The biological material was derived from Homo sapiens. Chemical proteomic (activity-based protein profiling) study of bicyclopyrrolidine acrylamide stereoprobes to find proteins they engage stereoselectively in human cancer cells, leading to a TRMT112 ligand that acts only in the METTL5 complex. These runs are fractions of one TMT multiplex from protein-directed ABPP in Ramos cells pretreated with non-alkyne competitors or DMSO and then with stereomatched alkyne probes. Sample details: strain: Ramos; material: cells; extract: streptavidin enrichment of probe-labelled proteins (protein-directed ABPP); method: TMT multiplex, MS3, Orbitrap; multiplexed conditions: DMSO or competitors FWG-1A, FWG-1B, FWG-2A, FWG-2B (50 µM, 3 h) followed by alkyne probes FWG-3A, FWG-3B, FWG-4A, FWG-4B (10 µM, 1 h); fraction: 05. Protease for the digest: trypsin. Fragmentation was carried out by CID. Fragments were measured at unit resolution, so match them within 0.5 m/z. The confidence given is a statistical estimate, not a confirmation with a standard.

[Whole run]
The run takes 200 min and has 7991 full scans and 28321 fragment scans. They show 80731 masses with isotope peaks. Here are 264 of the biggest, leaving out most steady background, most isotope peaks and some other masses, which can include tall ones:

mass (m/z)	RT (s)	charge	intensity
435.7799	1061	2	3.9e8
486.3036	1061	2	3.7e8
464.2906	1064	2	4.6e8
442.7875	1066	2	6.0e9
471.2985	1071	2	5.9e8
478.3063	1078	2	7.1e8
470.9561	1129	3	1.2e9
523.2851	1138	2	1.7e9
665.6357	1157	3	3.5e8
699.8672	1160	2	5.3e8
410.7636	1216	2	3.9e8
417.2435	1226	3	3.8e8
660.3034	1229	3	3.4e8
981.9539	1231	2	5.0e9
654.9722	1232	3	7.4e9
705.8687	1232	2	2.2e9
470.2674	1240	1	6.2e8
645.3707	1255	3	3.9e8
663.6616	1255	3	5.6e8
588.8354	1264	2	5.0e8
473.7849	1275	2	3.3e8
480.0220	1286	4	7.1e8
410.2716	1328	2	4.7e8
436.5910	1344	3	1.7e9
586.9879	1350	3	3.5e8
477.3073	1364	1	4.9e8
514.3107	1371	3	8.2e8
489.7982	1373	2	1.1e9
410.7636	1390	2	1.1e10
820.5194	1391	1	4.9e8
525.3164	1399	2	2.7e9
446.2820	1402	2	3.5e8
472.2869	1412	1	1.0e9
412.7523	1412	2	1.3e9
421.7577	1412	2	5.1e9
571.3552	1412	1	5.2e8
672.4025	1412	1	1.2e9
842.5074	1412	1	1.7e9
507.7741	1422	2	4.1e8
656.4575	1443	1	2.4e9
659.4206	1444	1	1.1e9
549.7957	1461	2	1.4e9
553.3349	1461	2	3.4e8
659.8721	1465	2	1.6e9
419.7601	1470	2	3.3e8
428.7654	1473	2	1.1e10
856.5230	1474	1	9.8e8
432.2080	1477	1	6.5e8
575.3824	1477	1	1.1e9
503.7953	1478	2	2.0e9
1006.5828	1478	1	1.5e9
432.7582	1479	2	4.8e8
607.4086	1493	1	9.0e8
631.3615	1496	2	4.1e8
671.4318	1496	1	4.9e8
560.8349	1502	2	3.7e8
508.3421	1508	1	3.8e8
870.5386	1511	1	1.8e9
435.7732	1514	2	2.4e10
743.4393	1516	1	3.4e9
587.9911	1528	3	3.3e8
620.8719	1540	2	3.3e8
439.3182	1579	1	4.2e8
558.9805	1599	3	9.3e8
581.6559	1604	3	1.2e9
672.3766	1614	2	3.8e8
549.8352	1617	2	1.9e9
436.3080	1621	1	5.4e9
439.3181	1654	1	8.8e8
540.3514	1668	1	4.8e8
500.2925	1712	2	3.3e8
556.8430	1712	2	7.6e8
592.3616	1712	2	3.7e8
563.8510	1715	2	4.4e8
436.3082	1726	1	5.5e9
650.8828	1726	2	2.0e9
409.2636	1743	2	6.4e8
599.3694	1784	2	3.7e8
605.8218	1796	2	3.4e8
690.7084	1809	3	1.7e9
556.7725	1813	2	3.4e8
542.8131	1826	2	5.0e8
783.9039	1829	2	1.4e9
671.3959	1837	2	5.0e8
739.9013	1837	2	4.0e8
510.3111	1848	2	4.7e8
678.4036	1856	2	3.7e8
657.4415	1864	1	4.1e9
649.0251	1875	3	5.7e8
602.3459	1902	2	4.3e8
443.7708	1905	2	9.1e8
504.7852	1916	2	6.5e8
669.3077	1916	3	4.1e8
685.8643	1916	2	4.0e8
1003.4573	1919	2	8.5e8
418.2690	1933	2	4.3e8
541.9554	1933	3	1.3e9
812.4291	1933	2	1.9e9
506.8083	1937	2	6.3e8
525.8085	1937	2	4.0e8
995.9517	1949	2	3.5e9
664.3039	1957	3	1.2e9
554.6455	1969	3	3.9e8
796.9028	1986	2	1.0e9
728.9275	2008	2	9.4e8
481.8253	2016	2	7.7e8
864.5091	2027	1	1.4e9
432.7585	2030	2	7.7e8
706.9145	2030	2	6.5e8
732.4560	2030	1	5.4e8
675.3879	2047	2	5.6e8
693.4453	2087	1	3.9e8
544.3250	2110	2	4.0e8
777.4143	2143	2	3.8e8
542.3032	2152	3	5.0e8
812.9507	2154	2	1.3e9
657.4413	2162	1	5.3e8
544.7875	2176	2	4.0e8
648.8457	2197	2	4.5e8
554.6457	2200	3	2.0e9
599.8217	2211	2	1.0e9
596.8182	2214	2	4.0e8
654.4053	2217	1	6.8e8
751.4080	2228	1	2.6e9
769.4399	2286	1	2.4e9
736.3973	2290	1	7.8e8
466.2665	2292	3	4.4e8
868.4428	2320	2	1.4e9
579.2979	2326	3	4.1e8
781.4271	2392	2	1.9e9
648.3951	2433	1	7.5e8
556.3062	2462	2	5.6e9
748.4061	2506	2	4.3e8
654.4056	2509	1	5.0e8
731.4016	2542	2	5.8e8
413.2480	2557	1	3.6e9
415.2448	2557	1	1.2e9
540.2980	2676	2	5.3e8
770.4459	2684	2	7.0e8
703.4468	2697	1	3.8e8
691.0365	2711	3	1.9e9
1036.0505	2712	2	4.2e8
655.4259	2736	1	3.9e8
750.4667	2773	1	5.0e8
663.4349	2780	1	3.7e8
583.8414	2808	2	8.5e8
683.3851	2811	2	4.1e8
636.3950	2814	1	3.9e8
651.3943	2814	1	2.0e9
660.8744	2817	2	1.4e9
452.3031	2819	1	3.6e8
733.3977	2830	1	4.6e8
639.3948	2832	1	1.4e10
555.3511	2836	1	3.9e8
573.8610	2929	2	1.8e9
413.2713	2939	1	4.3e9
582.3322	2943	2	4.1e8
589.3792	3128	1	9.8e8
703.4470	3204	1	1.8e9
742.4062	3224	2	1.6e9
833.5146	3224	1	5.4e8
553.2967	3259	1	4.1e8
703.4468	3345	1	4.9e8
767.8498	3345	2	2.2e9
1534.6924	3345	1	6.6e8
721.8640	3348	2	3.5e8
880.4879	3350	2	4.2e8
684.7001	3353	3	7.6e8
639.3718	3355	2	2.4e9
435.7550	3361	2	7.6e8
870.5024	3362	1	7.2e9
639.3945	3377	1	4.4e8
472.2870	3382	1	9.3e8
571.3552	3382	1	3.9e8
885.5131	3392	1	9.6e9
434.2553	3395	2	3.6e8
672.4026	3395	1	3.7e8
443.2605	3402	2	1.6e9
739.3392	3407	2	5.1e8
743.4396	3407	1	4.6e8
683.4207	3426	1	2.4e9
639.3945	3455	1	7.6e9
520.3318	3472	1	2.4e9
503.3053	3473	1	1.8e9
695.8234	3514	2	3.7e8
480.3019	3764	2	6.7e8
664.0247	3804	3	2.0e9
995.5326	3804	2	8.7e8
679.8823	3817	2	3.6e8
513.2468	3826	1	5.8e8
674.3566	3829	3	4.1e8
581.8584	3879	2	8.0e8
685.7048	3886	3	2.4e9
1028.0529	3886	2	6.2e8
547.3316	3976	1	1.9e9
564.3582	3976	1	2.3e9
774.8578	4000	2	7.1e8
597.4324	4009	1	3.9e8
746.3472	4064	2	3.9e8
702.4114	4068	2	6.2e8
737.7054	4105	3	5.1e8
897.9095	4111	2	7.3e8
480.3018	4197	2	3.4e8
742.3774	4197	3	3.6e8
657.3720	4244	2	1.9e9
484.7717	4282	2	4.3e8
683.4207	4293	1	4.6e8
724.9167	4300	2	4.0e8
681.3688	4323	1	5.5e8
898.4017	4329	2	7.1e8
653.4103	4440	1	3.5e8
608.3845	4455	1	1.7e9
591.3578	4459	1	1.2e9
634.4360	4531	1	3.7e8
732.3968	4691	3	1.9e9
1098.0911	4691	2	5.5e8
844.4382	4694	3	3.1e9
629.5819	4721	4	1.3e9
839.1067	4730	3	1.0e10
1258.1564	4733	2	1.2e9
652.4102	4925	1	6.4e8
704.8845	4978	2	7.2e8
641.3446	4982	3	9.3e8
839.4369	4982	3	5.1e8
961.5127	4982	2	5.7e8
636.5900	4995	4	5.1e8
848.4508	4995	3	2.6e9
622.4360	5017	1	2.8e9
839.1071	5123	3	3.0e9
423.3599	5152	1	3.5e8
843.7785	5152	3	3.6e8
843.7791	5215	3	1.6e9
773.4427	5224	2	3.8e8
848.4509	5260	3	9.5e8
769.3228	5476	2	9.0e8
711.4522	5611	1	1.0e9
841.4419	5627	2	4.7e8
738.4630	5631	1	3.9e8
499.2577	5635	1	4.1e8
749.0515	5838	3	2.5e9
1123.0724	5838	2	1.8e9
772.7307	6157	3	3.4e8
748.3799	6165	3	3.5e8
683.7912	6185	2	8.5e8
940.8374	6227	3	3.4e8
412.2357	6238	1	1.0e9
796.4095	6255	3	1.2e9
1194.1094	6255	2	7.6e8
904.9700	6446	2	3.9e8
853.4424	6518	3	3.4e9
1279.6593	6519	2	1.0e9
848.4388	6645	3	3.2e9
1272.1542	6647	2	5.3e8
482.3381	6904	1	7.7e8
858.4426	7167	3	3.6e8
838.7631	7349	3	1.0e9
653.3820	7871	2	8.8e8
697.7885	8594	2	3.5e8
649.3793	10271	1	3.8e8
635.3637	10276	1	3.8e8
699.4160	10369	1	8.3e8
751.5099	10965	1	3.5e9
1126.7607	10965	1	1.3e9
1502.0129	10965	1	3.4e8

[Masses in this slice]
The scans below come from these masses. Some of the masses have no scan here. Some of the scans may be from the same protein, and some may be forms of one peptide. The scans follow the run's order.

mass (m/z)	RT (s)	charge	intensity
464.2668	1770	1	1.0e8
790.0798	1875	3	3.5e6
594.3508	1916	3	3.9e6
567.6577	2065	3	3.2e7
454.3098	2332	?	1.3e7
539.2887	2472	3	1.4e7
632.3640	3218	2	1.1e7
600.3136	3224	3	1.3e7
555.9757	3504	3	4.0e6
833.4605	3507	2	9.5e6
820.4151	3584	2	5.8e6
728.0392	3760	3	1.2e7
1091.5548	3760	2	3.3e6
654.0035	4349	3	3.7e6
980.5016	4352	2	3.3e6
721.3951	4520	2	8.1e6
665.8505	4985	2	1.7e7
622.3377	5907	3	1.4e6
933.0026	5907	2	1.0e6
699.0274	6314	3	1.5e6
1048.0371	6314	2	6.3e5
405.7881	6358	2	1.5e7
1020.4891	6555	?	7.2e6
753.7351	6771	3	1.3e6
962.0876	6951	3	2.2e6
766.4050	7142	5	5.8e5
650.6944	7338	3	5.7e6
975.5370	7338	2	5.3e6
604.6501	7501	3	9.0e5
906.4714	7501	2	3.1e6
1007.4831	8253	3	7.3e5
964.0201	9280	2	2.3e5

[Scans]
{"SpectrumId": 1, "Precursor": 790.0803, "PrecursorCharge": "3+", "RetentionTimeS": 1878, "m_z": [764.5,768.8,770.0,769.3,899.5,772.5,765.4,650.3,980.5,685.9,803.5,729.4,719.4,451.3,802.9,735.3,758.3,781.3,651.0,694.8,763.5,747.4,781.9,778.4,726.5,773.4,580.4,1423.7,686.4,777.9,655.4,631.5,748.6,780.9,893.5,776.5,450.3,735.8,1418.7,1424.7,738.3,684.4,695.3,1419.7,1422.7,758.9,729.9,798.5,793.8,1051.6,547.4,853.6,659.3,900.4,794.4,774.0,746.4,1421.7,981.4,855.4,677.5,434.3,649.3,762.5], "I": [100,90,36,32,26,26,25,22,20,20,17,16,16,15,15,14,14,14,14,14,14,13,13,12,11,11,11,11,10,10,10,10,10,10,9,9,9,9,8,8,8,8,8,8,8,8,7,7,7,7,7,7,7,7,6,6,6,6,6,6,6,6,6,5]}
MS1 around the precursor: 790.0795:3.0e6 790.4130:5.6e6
Peptide: [TMTpro]-ELHNTPYGTASEPSEK[TMTpro], probability 0.99
Ion assignments: 450.3 -> b5^2 | 451.3 -> y1 | 547.4 -> b2 | 580.4 -> y2 | 649.3 -> y3-H2O | 650.3 -> y3-NH3 or b9-H2O^2 | 659.3 -> b9^2 | 684.4 -> b3 | 685.9 -> b10-H2O^2 | 694.8 -> b10^2 | 726.5 -> y11-H2O^2 | 729.4 -> b11-H2O^2 | 735.3 -> y11^2 | 738.3 -> b11^2 | 746.4 -> y4-H2O | 747.4 -> y4-NH3 | 764.5 -> y4 | 765.4 -> y4 M+1 | 781.3 -> b4-NH3 | 793.8 -> b12-H2O^2 | 798.5 -> b4 | 802.9 -> b12^2 | 893.5 -> y5 | 899.5 -> b5 | 900.4 -> b5 M+1 | 980.5 -> y6 | 981.4 -> y6 M+1 | 1051.6 -> y7

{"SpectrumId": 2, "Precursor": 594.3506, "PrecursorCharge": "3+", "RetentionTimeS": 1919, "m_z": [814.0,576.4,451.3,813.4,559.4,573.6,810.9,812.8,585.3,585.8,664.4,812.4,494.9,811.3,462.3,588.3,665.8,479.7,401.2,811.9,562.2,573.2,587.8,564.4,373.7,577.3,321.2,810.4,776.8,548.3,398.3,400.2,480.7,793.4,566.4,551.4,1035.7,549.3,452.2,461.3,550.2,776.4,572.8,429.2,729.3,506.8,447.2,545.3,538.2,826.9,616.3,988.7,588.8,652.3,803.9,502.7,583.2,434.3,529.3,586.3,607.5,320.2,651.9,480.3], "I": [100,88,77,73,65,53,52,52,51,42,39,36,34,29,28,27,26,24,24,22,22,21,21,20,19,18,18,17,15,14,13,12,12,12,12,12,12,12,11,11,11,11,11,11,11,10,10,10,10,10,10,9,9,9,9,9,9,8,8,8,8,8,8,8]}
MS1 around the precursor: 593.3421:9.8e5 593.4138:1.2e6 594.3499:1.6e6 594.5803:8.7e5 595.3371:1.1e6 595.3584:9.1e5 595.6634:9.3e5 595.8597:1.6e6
Peptide: [TMTpro]-RGVEIEEGGVK[TMTpro], probability 0.99
Ion assignments: 373.7 -> b4^2 | 434.3 -> y1-NH3 | 451.3 -> y1 | 452.2 -> y1 M+1 | 461.3 -> b1 | 494.9 -> b6^2 | 559.4 -> b7^2 | 583.2 -> y8^2 | 587.8 -> b8^2 | 607.5 -> y3 | 616.3 -> b9^2 | 664.4 -> y4 | 793.4 -> y5 | 988.7 -> b6 | 1035.7 -> y7

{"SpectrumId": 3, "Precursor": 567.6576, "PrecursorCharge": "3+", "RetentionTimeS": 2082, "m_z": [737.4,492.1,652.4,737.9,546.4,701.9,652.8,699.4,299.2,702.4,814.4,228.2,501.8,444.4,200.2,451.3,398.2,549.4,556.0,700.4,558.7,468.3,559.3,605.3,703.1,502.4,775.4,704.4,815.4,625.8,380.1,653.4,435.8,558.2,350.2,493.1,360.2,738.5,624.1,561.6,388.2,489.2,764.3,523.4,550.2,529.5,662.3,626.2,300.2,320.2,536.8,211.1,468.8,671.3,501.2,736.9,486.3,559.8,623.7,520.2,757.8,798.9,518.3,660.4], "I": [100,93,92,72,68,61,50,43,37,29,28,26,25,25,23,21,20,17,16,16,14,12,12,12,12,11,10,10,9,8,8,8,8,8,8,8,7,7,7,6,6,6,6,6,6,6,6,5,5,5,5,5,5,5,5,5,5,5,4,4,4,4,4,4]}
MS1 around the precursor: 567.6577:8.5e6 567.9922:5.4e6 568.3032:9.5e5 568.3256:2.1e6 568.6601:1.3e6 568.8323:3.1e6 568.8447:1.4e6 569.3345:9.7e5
Peptide: NIAVGK[TMTpro]DPLEGQR, probability 0.99
Ion assignments: 200.2 -> a2 | 211.1 -> b2-NH3 | 228.2 -> b2 | 299.2 -> b3 | 350.2 -> y6^2 | 360.2 -> y3 | 398.2 -> b4 | 444.4 -> b6^2 | 468.3 -> y10^3 | 489.2 -> y4 | 492.1 -> y11^3 | 501.8 -> b7^2 | 624.1 -> y8^2 | 652.4 -> y9^2 | 699.4 -> y6 | 700.4 -> y6 M+1 | 701.9 -> y10^2 | 737.4 -> y11^2 | 814.4 -> y7 | 815.4 -> y7 M+1

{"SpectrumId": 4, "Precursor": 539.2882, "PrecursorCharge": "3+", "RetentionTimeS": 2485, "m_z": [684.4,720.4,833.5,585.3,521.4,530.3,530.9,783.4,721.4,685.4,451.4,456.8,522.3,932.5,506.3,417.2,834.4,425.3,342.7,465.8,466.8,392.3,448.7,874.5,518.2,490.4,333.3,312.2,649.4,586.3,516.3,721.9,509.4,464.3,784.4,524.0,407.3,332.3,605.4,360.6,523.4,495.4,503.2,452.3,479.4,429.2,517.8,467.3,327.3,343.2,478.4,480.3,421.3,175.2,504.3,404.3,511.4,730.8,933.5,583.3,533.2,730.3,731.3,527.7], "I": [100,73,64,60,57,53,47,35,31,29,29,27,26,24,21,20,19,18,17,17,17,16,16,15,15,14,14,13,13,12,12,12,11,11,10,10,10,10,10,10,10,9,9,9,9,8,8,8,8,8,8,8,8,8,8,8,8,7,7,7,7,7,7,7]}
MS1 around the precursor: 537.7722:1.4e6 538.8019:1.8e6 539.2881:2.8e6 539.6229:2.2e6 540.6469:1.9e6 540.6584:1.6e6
Peptide: [TMTpro]-GQDDLVVC[Carbamidomethyl]LHR, probability 0.99
Ion assignments: 175.2 -> y1 | 312.2 -> y2 | 342.7 -> y5^2 | 392.3 -> y6^2 | 407.3 -> y3-H2O | 417.2 -> b5^2 | 425.3 -> y3 | 448.7 -> y7^2 | 490.4 -> b2 | 506.3 -> y8^2 | 516.3 -> b7^2 | 585.3 -> y4 | 586.3 -> y4 M+1 | 605.4 -> b3 | 684.4 -> y5 | 685.4 -> y5 M+1 | 720.4 -> b4 | 783.4 -> y6 | 784.4 -> y6 M+1 | 833.5 -> b5 | 834.4 -> b5 M+1 | 932.5 -> b6 | 933.5 -> b6 M+1

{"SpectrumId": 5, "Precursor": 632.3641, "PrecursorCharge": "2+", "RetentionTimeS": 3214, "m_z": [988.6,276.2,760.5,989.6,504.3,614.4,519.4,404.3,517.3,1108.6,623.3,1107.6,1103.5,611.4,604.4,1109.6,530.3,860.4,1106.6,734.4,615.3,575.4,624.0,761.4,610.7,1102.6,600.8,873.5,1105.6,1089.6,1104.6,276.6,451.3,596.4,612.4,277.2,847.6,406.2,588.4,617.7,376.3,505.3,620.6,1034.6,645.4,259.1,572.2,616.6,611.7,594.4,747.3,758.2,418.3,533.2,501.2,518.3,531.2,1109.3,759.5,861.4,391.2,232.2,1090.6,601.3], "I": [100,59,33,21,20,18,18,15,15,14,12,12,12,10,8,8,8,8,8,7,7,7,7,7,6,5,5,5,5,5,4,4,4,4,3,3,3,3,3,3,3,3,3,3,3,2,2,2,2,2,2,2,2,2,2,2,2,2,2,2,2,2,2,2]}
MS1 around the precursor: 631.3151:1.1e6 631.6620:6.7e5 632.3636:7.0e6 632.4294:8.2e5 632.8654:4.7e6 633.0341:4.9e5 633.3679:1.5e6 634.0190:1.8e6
Peptide: [TMTpro]-VLQDLDTR, probability 0.99
Ion assignments: 259.1 -> y2-NH3 | 276.2 -> y2 | 376.3 -> a1 | 391.2 -> y3 | 404.3 -> b1 | 504.3 -> y4 | 505.3 -> y4 M+1 | 517.3 -> b2 | 518.3 -> b2 M+1 | 601.3 -> y5-H2O | 623.3 -> prec-H2O^2 | 645.4 -> b3 | 747.3 -> y6 | 760.5 -> b4 | 761.4 -> b4 M+1 | 860.4 -> y7 | 861.4 -> y7 M+1 | 873.5 -> b5 | 988.6 -> b6 | 989.6 -> b6 M+1 | 1089.6 -> b7 | 1090.6 -> b7 M+1

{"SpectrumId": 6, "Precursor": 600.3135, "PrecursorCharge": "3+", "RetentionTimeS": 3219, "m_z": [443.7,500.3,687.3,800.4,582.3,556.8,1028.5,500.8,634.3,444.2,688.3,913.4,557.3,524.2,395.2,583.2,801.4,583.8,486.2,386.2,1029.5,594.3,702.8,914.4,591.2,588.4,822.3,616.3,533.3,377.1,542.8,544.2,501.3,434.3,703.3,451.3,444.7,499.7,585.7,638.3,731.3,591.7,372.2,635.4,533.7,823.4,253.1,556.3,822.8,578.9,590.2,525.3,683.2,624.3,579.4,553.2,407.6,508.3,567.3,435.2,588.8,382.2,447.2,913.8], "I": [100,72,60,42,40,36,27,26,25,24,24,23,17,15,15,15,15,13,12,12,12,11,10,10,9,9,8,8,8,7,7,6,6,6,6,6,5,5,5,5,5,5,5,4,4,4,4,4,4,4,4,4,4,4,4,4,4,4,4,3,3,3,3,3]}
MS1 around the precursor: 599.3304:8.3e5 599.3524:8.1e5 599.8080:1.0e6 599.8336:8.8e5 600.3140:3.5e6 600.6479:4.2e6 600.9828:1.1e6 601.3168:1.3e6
Peptide: [TMTpro]-EVTHDLLYEGYR, probability 0.99
Ion assignments: 386.2 -> b4^2 | 395.2 -> y3 | 434.3 -> b1 | 443.7 -> b5^2 | 500.3 -> b6^2 | 524.2 -> y4 | 525.3 -> y4 M+1 | 533.3 -> b2 | 556.8 -> b7^2 | 594.3 -> prec-H2O^3 | 616.3 -> b3-H2O | 634.3 -> b3 | 635.4 -> b3 M+1 | 638.3 -> b8^2 | 687.3 -> y5 | 688.3 -> y5 M+1 | 702.8 -> b9^2 | 800.4 -> y6 | 801.4 -> y6 M+1 | 913.4 -> y7 | 1028.5 -> y8 | 1029.5 -> y8 M+1

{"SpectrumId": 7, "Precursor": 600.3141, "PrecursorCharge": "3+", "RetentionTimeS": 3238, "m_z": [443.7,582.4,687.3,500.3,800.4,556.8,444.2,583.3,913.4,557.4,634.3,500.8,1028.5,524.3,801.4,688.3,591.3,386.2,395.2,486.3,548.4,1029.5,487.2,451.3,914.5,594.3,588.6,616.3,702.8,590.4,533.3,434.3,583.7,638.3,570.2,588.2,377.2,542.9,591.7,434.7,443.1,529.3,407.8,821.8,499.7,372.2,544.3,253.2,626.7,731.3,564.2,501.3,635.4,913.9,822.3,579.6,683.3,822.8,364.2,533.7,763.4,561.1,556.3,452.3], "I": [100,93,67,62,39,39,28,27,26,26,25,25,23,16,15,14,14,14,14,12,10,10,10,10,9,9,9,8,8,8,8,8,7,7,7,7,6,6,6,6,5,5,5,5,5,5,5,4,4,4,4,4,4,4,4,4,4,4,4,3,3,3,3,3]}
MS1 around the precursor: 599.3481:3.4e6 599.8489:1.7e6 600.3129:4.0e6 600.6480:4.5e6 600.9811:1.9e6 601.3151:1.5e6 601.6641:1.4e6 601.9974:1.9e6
Same precursor as scan 6 and at about the same time. Recurring here: that scan's b8^2, b9^2, y3, y4, y5, y6, y7 and y8.
Peptide: [TMTpro]-EVTHDLLYEGYR, probability 0.99
Ion assignments: 377.2 -> y3-H2O | 386.2 -> b4^2 | 395.2 -> y3 | 434.3 -> b1 | 443.7 -> b5^2 | 500.3 -> b6^2 | 524.3 -> y4 | 533.3 -> b2 | 556.8 -> b7^2 | 594.3 -> prec-H2O^3 | 616.3 -> b3-H2O | 634.3 -> b3 | 635.4 -> b3 M+1 | 638.3 -> b8^2 | 683.3 -> y11^2 | 687.3 -> y5 | 688.3 -> y5 M+1 | 702.8 -> b9^2 | 731.3 -> b10^2 | 800.4 -> y6 | 801.4 -> y6 M+1 | 913.4 -> y7 | 1028.5 -> y8 | 1029.5 -> y8 M+1

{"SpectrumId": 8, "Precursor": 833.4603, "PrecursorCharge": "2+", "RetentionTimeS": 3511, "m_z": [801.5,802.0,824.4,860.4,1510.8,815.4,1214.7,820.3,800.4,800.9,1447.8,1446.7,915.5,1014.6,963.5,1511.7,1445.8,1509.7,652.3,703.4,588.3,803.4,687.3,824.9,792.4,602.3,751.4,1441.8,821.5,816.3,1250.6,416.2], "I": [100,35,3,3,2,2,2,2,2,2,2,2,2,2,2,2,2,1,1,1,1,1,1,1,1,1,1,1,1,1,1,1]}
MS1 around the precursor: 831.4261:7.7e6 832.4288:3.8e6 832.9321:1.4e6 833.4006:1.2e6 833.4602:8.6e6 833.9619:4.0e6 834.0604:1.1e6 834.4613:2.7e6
Peptide: [TMTpro]-M[Oxidation]AEVLVTGEQLR, probability 0.99
Ion assignments: 416.2 -> y3 | 602.3 -> y5 | 751.4 -> b4 | 824.4 -> prec-H2O^2 | 963.5 -> b6 | 1214.7 -> y11 | 1250.6 -> b9

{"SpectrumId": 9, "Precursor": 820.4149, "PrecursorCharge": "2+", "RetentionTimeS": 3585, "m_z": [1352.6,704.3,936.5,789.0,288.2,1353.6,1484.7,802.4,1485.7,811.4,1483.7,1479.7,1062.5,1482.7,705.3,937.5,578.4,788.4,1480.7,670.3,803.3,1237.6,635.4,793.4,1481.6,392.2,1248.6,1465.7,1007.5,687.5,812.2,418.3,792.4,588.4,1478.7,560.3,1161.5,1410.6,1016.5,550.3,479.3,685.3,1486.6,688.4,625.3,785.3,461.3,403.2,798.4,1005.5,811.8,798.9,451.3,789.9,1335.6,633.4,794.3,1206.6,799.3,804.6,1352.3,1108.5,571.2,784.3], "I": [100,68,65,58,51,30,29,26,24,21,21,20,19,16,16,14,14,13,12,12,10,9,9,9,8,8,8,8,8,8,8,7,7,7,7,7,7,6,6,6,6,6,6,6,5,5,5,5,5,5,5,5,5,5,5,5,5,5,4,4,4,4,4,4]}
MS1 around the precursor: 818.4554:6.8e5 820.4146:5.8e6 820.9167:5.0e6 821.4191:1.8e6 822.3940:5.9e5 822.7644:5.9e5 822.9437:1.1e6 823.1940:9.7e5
Peptide: [TMTpro]-SSVGWDATEDLR, probability 0.99
Ion assignments: 288.2 -> y2 | 392.2 -> b1 | 403.2 -> y3 | 451.3 -> a2 | 461.3 -> b2-H2O | 479.3 -> b2 | 550.3 -> a3 | 560.3 -> b3-H2O | 578.4 -> b3 | 633.4 -> y5 | 635.4 -> b4 | 704.3 -> y6 | 705.3 -> y6 M+1 | 793.4 -> a5 | 802.4 -> y7-NH3 | 803.3 -> y7-NH3 M+1 | 811.4 -> prec-H2O^2 | 936.5 -> b6 | 937.5 -> b6 M+1 | 1005.5 -> y8 | 1007.5 -> b7 | 1062.5 -> y9 | 1108.5 -> b8 | 1161.5 -> y10 | 1237.6 -> b9 | 1248.6 -> y11 | 1335.6 -> b10-NH3 | 1352.6 -> b10 | 1353.6 -> b10 M+1 | 1465.7 -> b11

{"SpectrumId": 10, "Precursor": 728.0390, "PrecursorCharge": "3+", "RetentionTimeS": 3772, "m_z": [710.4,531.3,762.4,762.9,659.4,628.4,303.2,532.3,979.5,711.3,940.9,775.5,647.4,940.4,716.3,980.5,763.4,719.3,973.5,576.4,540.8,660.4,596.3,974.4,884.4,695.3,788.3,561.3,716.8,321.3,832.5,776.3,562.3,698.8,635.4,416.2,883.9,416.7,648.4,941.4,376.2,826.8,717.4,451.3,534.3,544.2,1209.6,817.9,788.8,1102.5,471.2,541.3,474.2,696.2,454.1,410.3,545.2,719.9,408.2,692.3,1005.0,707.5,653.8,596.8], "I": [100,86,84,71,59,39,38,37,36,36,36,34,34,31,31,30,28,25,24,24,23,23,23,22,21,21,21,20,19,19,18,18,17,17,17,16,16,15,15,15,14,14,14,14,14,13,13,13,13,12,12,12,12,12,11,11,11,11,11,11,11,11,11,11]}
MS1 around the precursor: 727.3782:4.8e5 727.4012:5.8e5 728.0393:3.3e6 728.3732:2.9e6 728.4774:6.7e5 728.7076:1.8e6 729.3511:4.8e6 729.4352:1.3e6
Peptide: [TMTpro]-ASLAQGFTEDQAQDIQR, probability 0.99
Ion assignments: 303.2 -> y2 | 376.2 -> b1 | 416.2 -> y3 | 531.3 -> y4 | 532.3 -> y4 M+1 | 540.8 -> b8^2 | 576.4 -> b3 | 647.4 -> b4 | 648.4 -> b4 M+1 | 659.4 -> y5 | 660.4 -> y5 M+1 | 762.4 -> b12^2 | 775.5 -> b5 | 776.3 -> b5 M+1 | 832.5 -> b6 | 883.9 -> b14^2 | 940.9 -> b15^2 | 973.5 -> y8 | 979.5 -> b7 | 1102.5 -> y9 | 1209.6 -> b9

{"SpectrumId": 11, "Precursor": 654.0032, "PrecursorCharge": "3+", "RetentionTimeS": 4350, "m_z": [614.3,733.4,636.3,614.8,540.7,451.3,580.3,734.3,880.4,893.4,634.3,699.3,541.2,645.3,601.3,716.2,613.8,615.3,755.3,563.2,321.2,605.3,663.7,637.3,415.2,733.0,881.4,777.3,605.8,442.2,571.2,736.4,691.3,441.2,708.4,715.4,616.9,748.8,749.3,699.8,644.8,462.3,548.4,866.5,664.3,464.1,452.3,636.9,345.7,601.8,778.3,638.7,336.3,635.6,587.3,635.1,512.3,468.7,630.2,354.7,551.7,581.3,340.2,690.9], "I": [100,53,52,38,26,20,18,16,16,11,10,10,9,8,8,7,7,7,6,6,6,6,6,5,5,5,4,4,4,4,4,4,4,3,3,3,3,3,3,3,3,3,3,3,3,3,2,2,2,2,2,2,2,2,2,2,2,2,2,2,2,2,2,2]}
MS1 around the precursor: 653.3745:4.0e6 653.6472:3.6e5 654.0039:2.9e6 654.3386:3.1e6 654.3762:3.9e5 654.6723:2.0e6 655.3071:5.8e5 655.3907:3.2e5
Peptide: YDGQVAVFGSDLQEK[TMTpro], probability 0.99
Ion assignments: 451.3 -> y1 | 452.3 -> y1 M+1 | 464.1 -> b4 | 540.7 -> y7^2 | 563.2 -> b5 | 580.3 -> y2 | 581.3 -> y2 M+1 | 614.3 -> y8^2 | 634.3 -> b6 | 635.1 -> b6 M+1 | 699.3 -> y10^2 | 708.4 -> y3 | 733.4 -> b7 | 734.3 -> b7 M+1 | 880.4 -> b8 | 881.4 -> b8 M+1

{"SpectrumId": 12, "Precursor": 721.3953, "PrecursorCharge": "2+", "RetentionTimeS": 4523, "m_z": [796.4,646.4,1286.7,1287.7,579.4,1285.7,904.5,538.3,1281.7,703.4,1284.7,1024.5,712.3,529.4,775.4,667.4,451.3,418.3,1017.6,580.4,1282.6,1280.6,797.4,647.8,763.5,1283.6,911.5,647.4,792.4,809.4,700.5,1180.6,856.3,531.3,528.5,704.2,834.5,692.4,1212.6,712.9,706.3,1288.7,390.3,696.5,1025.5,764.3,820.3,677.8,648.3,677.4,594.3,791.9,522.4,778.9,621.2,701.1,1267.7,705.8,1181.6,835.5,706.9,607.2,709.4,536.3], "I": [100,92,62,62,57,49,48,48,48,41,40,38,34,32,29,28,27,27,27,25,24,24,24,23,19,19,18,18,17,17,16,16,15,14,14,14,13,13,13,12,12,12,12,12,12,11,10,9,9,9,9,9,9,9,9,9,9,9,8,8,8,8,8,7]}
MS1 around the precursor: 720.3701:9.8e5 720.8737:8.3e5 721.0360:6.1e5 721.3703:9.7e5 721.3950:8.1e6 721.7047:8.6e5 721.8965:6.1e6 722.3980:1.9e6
Peptide: [TMTpro]-LLDEELYSR, probability 0.99
Ion assignments: 390.3 -> a1 | 418.3 -> b1 | 531.3 -> b2 | 538.3 -> y4 | 646.4 -> b3 | 647.4 -> b3 M+1 | 667.4 -> y5 | 712.3 -> prec-H2O^2 | 775.4 -> b4 | 796.4 -> y6 | 797.4 -> y6 M+1 | 904.5 -> b5 | 911.5 -> y7 | 1017.6 -> b6 | 1024.5 -> y8 | 1025.5 -> y8 M+1 | 1180.6 -> b7 | 1181.6 -> b7 M+1 | 1267.7 -> b8

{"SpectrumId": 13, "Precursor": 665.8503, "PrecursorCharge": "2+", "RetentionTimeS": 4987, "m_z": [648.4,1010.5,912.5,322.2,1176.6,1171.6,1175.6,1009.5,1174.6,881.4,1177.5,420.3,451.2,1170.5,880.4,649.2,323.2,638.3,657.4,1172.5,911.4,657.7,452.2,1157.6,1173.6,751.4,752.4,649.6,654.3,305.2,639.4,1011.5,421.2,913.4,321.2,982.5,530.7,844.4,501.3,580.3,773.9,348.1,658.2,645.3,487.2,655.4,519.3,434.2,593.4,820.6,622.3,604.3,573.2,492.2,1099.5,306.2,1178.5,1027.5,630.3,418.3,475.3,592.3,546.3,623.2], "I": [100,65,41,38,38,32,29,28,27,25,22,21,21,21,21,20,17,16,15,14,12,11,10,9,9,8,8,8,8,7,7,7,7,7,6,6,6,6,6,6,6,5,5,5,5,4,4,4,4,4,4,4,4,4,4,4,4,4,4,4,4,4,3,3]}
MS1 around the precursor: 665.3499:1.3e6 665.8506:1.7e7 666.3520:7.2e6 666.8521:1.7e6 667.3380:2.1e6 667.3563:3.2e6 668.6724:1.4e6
Peptide: [TMTpro]-DAFLEEFR, probability 0.95
Ion assignments: 305.2 -> y2-NH3 | 322.2 -> y2 | 420.3 -> b1 | 421.2 -> b1 M+1 | 434.2 -> y3-NH3 | 451.2 -> y3 | 580.3 -> y4 | 638.3 -> b3 | 639.4 -> b3 M+1 | 751.4 -> b4 | 880.4 -> b5 | 911.4 -> y7 | 1009.5 -> b6

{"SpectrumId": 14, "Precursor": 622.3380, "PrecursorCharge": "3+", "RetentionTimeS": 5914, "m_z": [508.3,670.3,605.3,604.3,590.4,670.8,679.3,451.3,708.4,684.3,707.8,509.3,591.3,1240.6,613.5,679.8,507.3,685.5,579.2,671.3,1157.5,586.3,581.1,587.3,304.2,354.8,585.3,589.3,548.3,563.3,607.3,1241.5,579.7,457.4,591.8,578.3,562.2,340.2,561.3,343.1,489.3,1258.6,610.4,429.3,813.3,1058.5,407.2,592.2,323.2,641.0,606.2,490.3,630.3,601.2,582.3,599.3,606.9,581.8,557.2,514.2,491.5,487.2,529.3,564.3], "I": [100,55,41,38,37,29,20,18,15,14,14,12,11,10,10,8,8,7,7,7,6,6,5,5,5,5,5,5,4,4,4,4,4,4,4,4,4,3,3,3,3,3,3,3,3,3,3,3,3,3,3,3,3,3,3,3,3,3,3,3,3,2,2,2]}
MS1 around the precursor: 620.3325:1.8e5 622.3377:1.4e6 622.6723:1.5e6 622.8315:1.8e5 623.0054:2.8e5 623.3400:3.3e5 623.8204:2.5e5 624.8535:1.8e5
Peptide: DQVELVENMVTVGK[TMTpro], probability 0.99
Ion assignments: 304.2 -> y3^2 | 343.1 -> b3 | 407.2 -> b7^2 | 451.3 -> y1 | 508.3 -> y2 | 509.3 -> y2 M+1 | 557.2 -> a5 | 579.2 -> b10^2 | 585.3 -> b5 | 590.4 -> y3-NH3 | 607.3 -> y3 | 641.0 -> y9^2 | 670.3 -> b12-H2O^2 | 679.3 -> b12^2 | 684.3 -> b6 | 685.5 -> b6 M+1 | 707.8 -> b13^2 | 708.4 -> y4 | 813.3 -> b7 | 1058.5 -> b9 | 1157.5 -> b10 | 1240.6 -> b11-H2O | 1258.6 -> b11

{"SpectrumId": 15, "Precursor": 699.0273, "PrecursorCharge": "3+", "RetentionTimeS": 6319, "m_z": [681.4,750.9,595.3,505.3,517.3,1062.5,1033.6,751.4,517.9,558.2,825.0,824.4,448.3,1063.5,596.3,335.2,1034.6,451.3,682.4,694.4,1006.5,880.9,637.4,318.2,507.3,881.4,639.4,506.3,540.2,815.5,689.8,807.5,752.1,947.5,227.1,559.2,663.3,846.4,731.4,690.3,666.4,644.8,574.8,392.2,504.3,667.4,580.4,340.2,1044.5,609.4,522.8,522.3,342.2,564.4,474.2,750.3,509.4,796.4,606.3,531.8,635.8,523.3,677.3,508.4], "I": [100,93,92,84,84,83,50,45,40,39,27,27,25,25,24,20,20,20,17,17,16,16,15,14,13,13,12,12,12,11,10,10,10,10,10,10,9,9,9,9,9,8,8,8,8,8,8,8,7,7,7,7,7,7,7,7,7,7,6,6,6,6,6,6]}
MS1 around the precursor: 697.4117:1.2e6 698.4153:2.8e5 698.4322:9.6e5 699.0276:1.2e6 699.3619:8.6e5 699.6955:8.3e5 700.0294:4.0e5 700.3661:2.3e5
Peptide: [TMTpro]-TVPEDTDPELVFLC[Carbamidomethyl]R, probability 0.99
Ion assignments: 335.2 -> y2 | 448.3 -> y3 | 474.2 -> b6^2 | 505.3 -> b2 | 506.3 -> b2 M+1 | 517.3 -> y8^2 | 522.8 -> b7-H2O^2 | 531.8 -> b7^2 | 574.8 -> y9^2 | 580.4 -> b8^2 | 595.3 -> y4 | 596.3 -> y4 M+1 | 635.8 -> b9-H2O^2 | 644.8 -> b9^2 | 677.3 -> y5-NH3 | 694.4 -> y5 | 731.4 -> b4 | 750.9 -> b11^2 | 796.4 -> y13^2 | 807.5 -> y6 | 815.5 -> b12-H2O^2 | 824.4 -> b12^2 | 846.4 -> b5 | 880.9 -> b13^2 | 947.5 -> b6 | 1033.6 -> y8 | 1034.6 -> y8 M+1 | 1044.5 -> b7-H2O | 1062.5 -> b7 | 1063.5 -> b7 M+1

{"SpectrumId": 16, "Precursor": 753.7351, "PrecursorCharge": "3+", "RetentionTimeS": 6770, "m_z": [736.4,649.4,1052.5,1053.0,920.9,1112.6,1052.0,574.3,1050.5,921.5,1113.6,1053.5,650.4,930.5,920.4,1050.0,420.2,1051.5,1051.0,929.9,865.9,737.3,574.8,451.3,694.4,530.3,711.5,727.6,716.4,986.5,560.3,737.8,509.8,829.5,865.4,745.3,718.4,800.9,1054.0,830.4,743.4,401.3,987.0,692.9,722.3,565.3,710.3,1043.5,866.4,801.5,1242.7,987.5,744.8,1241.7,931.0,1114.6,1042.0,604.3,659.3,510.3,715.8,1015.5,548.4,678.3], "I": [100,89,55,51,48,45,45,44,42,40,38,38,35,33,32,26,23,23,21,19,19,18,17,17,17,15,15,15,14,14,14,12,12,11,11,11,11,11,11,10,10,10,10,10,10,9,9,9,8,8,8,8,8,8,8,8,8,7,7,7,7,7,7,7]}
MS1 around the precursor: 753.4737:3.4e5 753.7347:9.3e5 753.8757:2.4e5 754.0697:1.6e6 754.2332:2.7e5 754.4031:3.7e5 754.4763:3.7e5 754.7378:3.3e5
Peptide: [TMTpro]-DALREEEPWAVEELLR, probability 0.99
Ion assignments: 401.3 -> y3 | 420.2 -> b1 | 509.8 -> b6^2 | 530.3 -> y4 | 574.3 -> b7^2 | 604.3 -> b3 | 659.3 -> y5 | 715.8 -> b9^2 | 743.4 -> b4-NH3 | 800.9 -> b11^2 | 829.5 -> y7 | 865.9 -> b12^2 | 920.4 -> y15^2 | 930.5 -> b13^2 | 986.5 -> b14^2 | 1015.5 -> y8 | 1043.5 -> b15^2 | 1112.6 -> y9 | 1113.6 -> y9 M+1 | 1241.7 -> y10

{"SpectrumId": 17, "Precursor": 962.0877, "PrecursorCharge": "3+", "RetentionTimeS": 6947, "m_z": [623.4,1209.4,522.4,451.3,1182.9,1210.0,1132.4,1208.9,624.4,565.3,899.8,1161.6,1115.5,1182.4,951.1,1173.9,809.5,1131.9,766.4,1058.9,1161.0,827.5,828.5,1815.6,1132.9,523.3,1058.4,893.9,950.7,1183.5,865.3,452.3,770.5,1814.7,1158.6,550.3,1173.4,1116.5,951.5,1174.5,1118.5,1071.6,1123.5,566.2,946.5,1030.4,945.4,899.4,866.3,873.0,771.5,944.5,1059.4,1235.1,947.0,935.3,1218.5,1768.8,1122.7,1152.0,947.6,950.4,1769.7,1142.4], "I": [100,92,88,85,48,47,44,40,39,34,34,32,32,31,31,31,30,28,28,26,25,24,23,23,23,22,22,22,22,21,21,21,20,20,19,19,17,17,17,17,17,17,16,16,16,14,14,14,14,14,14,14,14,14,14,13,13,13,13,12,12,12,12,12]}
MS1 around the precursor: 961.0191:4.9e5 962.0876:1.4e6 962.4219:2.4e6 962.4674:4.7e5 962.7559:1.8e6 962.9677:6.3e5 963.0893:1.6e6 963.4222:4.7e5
Peptide: [Acetyl]-M[Oxidation]NNFGNEEFDC[Carbamidomethyl]HFLDEGFTAK[TMTpro], probability 0.90
Ion assignments: 451.3 -> y1 | 452.3 -> y1 M+1 | 522.4 -> y2 | 523.3 -> y2 M+1 | 565.3 -> b4 | 566.2 -> b4 M+1 | 623.4 -> y3 | 624.4 -> y3 M+1 | 770.5 -> y4 | 809.5 -> y5-H2O | 827.5 -> y5 | 865.3 -> b7 | 866.3 -> b7 M+1 | 1058.4 -> b17^2 | 1071.6 -> y7 | 1123.5 -> b9-H2O | 1132.4 -> y16^2 | 1161.0 -> y17^2 | 1173.4 -> b19-NH3^2 or b19-H2O^2 | 1182.4 -> b19^2 | 1208.9 -> b20-H2O^2 or b20-NH3^2

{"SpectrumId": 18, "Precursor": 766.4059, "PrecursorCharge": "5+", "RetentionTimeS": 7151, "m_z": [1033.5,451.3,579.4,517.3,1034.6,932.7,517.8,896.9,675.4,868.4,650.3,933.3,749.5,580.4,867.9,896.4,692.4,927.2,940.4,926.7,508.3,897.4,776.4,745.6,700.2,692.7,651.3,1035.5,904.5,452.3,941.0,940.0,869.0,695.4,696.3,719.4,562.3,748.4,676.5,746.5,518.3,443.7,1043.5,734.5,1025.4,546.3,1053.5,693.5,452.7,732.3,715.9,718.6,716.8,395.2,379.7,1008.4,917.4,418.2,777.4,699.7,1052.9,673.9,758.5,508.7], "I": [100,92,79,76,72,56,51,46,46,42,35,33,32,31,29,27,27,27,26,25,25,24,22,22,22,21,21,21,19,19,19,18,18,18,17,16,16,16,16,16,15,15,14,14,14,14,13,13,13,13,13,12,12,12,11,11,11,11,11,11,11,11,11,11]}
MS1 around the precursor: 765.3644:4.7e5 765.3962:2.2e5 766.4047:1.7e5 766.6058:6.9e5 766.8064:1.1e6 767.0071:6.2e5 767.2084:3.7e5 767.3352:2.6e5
Peptide: [TMTpro]-IGAETQEPEPAPGTPGLSGPTDETLDSIALQK[TMTpro], probability 0.90
Ion assignments: 418.2 -> b1 | 451.3 -> y1 | 452.3 -> y1 M+1 | 546.3 -> b3 | 562.3 -> y2-NH3 | 579.4 -> y2 | 580.4 -> y2 M+1 | 675.4 -> b4 | 676.5 -> b4 M+1 | 692.4 -> y3 | 748.4 -> a5 | 776.4 -> b5 | 777.4 -> b5 M+1 | 904.5 -> b6 | 1033.5 -> b7 | 1034.6 -> b7 M+1

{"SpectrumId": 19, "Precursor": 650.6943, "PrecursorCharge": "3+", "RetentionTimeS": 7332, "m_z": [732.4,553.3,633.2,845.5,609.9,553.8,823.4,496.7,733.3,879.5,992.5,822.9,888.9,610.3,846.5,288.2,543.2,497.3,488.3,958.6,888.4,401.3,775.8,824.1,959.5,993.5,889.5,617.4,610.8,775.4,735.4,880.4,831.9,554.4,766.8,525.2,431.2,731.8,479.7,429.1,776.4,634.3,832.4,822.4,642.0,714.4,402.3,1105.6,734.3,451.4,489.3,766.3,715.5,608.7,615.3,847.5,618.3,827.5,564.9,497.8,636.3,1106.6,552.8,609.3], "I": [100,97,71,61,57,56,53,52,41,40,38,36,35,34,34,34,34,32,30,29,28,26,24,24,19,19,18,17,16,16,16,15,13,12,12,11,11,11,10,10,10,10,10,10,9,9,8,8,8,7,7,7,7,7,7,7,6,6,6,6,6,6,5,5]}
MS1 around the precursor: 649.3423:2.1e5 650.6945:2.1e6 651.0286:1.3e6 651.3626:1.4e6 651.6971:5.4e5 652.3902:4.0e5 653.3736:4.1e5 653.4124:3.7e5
Peptide: [TMTpro]-TDDVSGIILDESLLR, probability 0.99
Ion assignments: 288.2 -> y2 | 401.3 -> y3 | 402.3 -> y3 M+1 | 479.7 -> y8^2 | 488.3 -> y4 | 489.3 -> y4 M+1 | 496.7 -> b7^2 | 553.3 -> b8^2 | 564.9 -> y10^2 | 609.9 -> b9^2 | 617.4 -> y5 | 636.3 -> b3 | 714.4 -> y6-H2O | 731.8 -> b11^2 | 732.4 -> y6 | 733.3 -> y6 M+1 | 735.4 -> b4 | 766.3 -> b12-H2O^2 | 775.8 -> b12^2 | 822.4 -> b5 | 822.9 -> b13-H2O^2 | 827.5 -> y7-H2O | 831.9 -> b13^2 | 845.5 -> y7 | 846.5 -> y7 M+1 | 879.5 -> b6 | 880.4 -> b6 M+1 | 888.9 -> b14^2 | 958.6 -> y8 | 959.5 -> y8 M+1 | 992.5 -> b7 | 993.5 -> b7 M+1 | 1105.6 -> b8 | 1106.6 -> b8 M+1

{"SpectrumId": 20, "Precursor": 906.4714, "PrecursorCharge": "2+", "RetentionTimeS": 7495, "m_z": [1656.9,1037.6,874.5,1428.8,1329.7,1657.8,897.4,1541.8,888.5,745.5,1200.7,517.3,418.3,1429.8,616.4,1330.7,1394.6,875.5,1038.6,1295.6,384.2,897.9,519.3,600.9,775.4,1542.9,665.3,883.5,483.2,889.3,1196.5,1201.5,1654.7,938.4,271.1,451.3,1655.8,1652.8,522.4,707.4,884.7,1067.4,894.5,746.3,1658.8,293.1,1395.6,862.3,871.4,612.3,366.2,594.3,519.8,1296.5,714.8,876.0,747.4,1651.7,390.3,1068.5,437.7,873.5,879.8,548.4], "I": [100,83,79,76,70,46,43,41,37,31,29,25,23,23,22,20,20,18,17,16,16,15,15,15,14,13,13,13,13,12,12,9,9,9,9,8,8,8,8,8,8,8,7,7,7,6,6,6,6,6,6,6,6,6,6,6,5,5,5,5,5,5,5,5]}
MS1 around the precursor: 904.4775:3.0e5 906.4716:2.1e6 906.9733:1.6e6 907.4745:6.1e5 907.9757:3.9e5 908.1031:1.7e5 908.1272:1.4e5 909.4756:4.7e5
Peptide: [TMTpro]-LVVEEYYEVLDH, probability 0.99
Ion assignments: 271.1 -> y2 | 366.2 -> y3-H2O | 384.2 -> y3 | 390.3 -> a1 | 418.3 -> b1 | 483.2 -> y4 | 517.3 -> b2 | 594.3 -> y5-H2O | 612.3 -> y5 | 616.4 -> b3 | 745.5 -> b4 | 746.3 -> b4 M+1 | 775.4 -> y6 | 874.5 -> b5 | 875.5 -> b5 M+1 | 897.4 -> prec-H2O^2 | 938.4 -> y7 | 1037.6 -> b6 | 1038.6 -> b6 M+1 | 1067.4 -> y8 | 1068.5 -> y8 M+1 | 1196.5 -> y9 | 1200.7 -> b7 | 1201.5 -> b7 M+1 | 1295.6 -> y10 | 1296.5 -> y10 M+1 | 1329.7 -> b8 | 1330.7 -> b8 M+1 | 1394.6 -> y11 | 1395.6 -> y11 M+1 | 1428.8 -> b9 | 1429.8 -> b9 M+1 | 1541.8 -> b10 | 1542.9 -> b10 M+1 | 1656.9 -> b11 | 1657.8 -> b11 M+1

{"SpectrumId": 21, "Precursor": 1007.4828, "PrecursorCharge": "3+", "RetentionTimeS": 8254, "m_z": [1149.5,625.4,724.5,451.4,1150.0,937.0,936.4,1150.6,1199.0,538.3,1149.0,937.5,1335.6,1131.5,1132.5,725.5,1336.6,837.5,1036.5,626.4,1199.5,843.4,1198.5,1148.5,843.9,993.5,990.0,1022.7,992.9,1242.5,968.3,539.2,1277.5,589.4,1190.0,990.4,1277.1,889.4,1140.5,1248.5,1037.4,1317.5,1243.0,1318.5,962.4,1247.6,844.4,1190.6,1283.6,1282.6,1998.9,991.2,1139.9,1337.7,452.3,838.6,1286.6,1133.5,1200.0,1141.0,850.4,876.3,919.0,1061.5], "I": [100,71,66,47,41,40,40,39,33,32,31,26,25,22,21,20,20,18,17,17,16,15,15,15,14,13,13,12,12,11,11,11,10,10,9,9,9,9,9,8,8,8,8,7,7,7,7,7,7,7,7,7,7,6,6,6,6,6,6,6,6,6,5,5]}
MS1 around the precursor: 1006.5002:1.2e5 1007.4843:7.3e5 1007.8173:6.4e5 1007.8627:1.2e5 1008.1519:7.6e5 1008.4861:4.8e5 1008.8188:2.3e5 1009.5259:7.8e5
Peptide: TIELSDDDFLGEC[Carbamidomethyl]EC[Carbamidomethyl]TLGQIVSSK[TMTpro], probability 0.90
Ion assignments: 451.4 -> y1 | 452.3 -> y1 M+1 | 538.3 -> y2 | 539.2 -> y2 M+1 | 625.4 -> y3 | 626.4 -> y3 M+1 | 724.5 -> y4 | 725.5 -> y4 M+1 | 837.5 -> y5 | 838.6 -> y5 M+1 | 843.4 -> y12^2 | 889.4 -> b8 | 937.0 -> y14^2 | 993.5 -> y15^2 | 1022.7 -> y7 | 1036.5 -> b9 | 1037.4 -> b9 M+1 | 1131.5 -> b10-H2O | 1139.9 -> b20-H2O^2 | 1149.0 -> b20^2 | 1190.0 -> b21-H2O^2 or b21-NH3^2 | 1199.0 -> b21^2 | 1242.5 -> b22^2 | 1282.6 -> y20^2 | 1317.5 -> b12-H2O | 1318.5 -> b12-H2O M+1 | 1335.6 -> b12 | 1336.6 -> b12 M+1 | 1998.9 -> b17

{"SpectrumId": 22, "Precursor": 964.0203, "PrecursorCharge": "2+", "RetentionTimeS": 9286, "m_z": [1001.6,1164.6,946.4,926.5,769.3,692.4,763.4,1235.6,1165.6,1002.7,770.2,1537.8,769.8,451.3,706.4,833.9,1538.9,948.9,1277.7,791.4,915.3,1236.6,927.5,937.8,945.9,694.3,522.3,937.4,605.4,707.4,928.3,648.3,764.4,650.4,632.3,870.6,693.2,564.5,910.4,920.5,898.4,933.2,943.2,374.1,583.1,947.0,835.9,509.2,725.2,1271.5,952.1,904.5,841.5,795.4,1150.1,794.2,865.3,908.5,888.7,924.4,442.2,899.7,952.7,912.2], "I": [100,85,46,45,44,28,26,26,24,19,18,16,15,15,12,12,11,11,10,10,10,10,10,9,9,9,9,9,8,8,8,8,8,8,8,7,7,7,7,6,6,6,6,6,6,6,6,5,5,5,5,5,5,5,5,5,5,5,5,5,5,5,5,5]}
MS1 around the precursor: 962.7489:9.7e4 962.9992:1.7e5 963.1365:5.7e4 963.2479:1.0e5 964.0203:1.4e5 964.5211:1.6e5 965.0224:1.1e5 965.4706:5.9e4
Peptide: FLEPYIYPLVSPFVSR, probability 0.99
Ion assignments: 605.4 -> y5 | 632.3 -> b5-H2O | 650.4 -> b5 | 692.4 -> y6 | 693.2 -> y6 M+1 | 763.4 -> b6 | 764.4 -> b6 M+1 | 769.3 -> y13^2 | 791.4 -> y7 | 833.9 -> y14^2 | 904.5 -> y8 | 908.5 -> b7-H2O | 926.5 -> b7 | 927.5 -> b7 M+1 | 1001.6 -> y9 | 1002.7 -> y9 M+1 | 1164.6 -> y10 | 1165.6 -> y10 M+1 | 1235.6 -> b10 | 1236.6 -> b10 M+1 | 1277.7 -> y11 | 1537.8 -> y13 | 1538.9 -> y13 M+1

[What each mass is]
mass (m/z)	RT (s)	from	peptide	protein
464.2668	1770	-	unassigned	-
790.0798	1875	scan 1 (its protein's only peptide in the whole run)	[TMTpro]-ELHNTPYGTASEPSEK[TMTpro]	KCTD5 (rests on one peptide)
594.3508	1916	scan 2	[TMTpro]-RGVEIEEGGVK[TMTpro]	SEPTIN1
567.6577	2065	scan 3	NIAVGK[TMTpro]DPLEGQR	AIP
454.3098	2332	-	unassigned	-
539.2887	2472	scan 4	[TMTpro]-GQDDLVVC[Carbamidomethyl]LHR	MYO1G
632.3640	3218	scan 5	[TMTpro]-VLQDLDTR	ANKLE1
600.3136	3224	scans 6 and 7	[TMTpro]-EVTHDLLYEGYR	SEPTIN1
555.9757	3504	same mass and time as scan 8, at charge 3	[TMTpro]-M[Oxidation]AEVLVTGEQLR	DEPTOR
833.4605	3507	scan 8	[TMTpro]-M[Oxidation]AEVLVTGEQLR	DEPTOR
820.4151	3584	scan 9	[TMTpro]-SSVGWDATEDLR	ARHGAP25
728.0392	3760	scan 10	[TMTpro]-ASLAQGFTEDQAQDIQR	FANCG
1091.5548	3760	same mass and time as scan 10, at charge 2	[TMTpro]-ASLAQGFTEDQAQDIQR	FANCG
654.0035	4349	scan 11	YDGQVAVFGSDLQEK[TMTpro]	UBA1
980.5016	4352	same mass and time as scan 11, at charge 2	YDGQVAVFGSDLQEK[TMTpro]	UBA1
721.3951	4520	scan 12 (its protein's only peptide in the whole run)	[TMTpro]-LLDEELYSR	UBA7 (rests on one peptide)
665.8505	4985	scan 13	[TMTpro]-DAFLEEFR	FANCG
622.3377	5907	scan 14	DQVELVENMVTVGK[TMTpro]	HINT3
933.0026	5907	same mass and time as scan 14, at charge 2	DQVELVENMVTVGK[TMTpro]	HINT3
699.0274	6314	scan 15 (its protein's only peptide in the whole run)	[TMTpro]-TVPEDTDPELVFLC[Carbamidomethyl]R	BAHD1 (rests on one peptide)
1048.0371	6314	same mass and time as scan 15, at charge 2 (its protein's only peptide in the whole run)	[TMTpro]-TVPEDTDPELVFLC[Carbamidomethyl]R	BAHD1 (rests on one peptide)
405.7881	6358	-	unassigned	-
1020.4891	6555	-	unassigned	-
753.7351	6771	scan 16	[TMTpro]-DALREEEPWAVEELLR	ANKLE1
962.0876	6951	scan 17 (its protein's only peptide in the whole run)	[Acetyl]-M[Oxidation]NNFGNEEFDC[Carbamidomethyl]HFLDEGFTAK[TMTpro]	ODC1 (rests on one peptide)
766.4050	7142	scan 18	[TMTpro]-IGAETQEPEPAPGTPGLSGPTDETLDSIALQK[TMTpro]	ANKLE1
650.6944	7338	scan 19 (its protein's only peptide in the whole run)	[TMTpro]-TDDVSGIILDESLLR	DOK3 (or a close relative) (rests on one peptide)
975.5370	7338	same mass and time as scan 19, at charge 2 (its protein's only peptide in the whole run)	[TMTpro]-TDDVSGIILDESLLR	DOK3 (or a close relative) (rests on one peptide)
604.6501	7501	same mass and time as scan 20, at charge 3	[TMTpro]-LVVEEYYEVLDH	AIP
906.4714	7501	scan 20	[TMTpro]-LVVEEYYEVLDH	AIP
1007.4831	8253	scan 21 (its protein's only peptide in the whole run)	TIELSDDDFLGEC[Carbamidomethyl]EC[Carbamidomethyl]TLGQIVSSK[TMTpro]	CPNE3 (rests on one peptide)
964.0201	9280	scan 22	FLEPYIYPLVSPFVSR	C18orf32

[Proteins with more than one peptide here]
- Scans 2, 6 and 7: 2 peptides of Septin-1 (SEPTIN1, Q8WYJ6). These scans cover residues 77-87 and 284-295 of its 372 residues.
- Scans 3 and 20: 2 peptides of AH receptor-interacting protein (AIP, O00170). These scans cover residues 107-119 and 242-253 of its 330 residues.
- Scans 5, 16 and 18: 3 peptides of Ankyrin repeat and LEM domain-containing protein 1 (ANKLE1, Q8NAG6). These scans cover residues 13-28, 127-134 and 141-172 of its 615 residues.
- Scans 10 and 13: 2 peptides of Fanconi anemia group G protein (FANCG, O15287). These scans cover residues 82-98 and 606-613 of its 622 residues.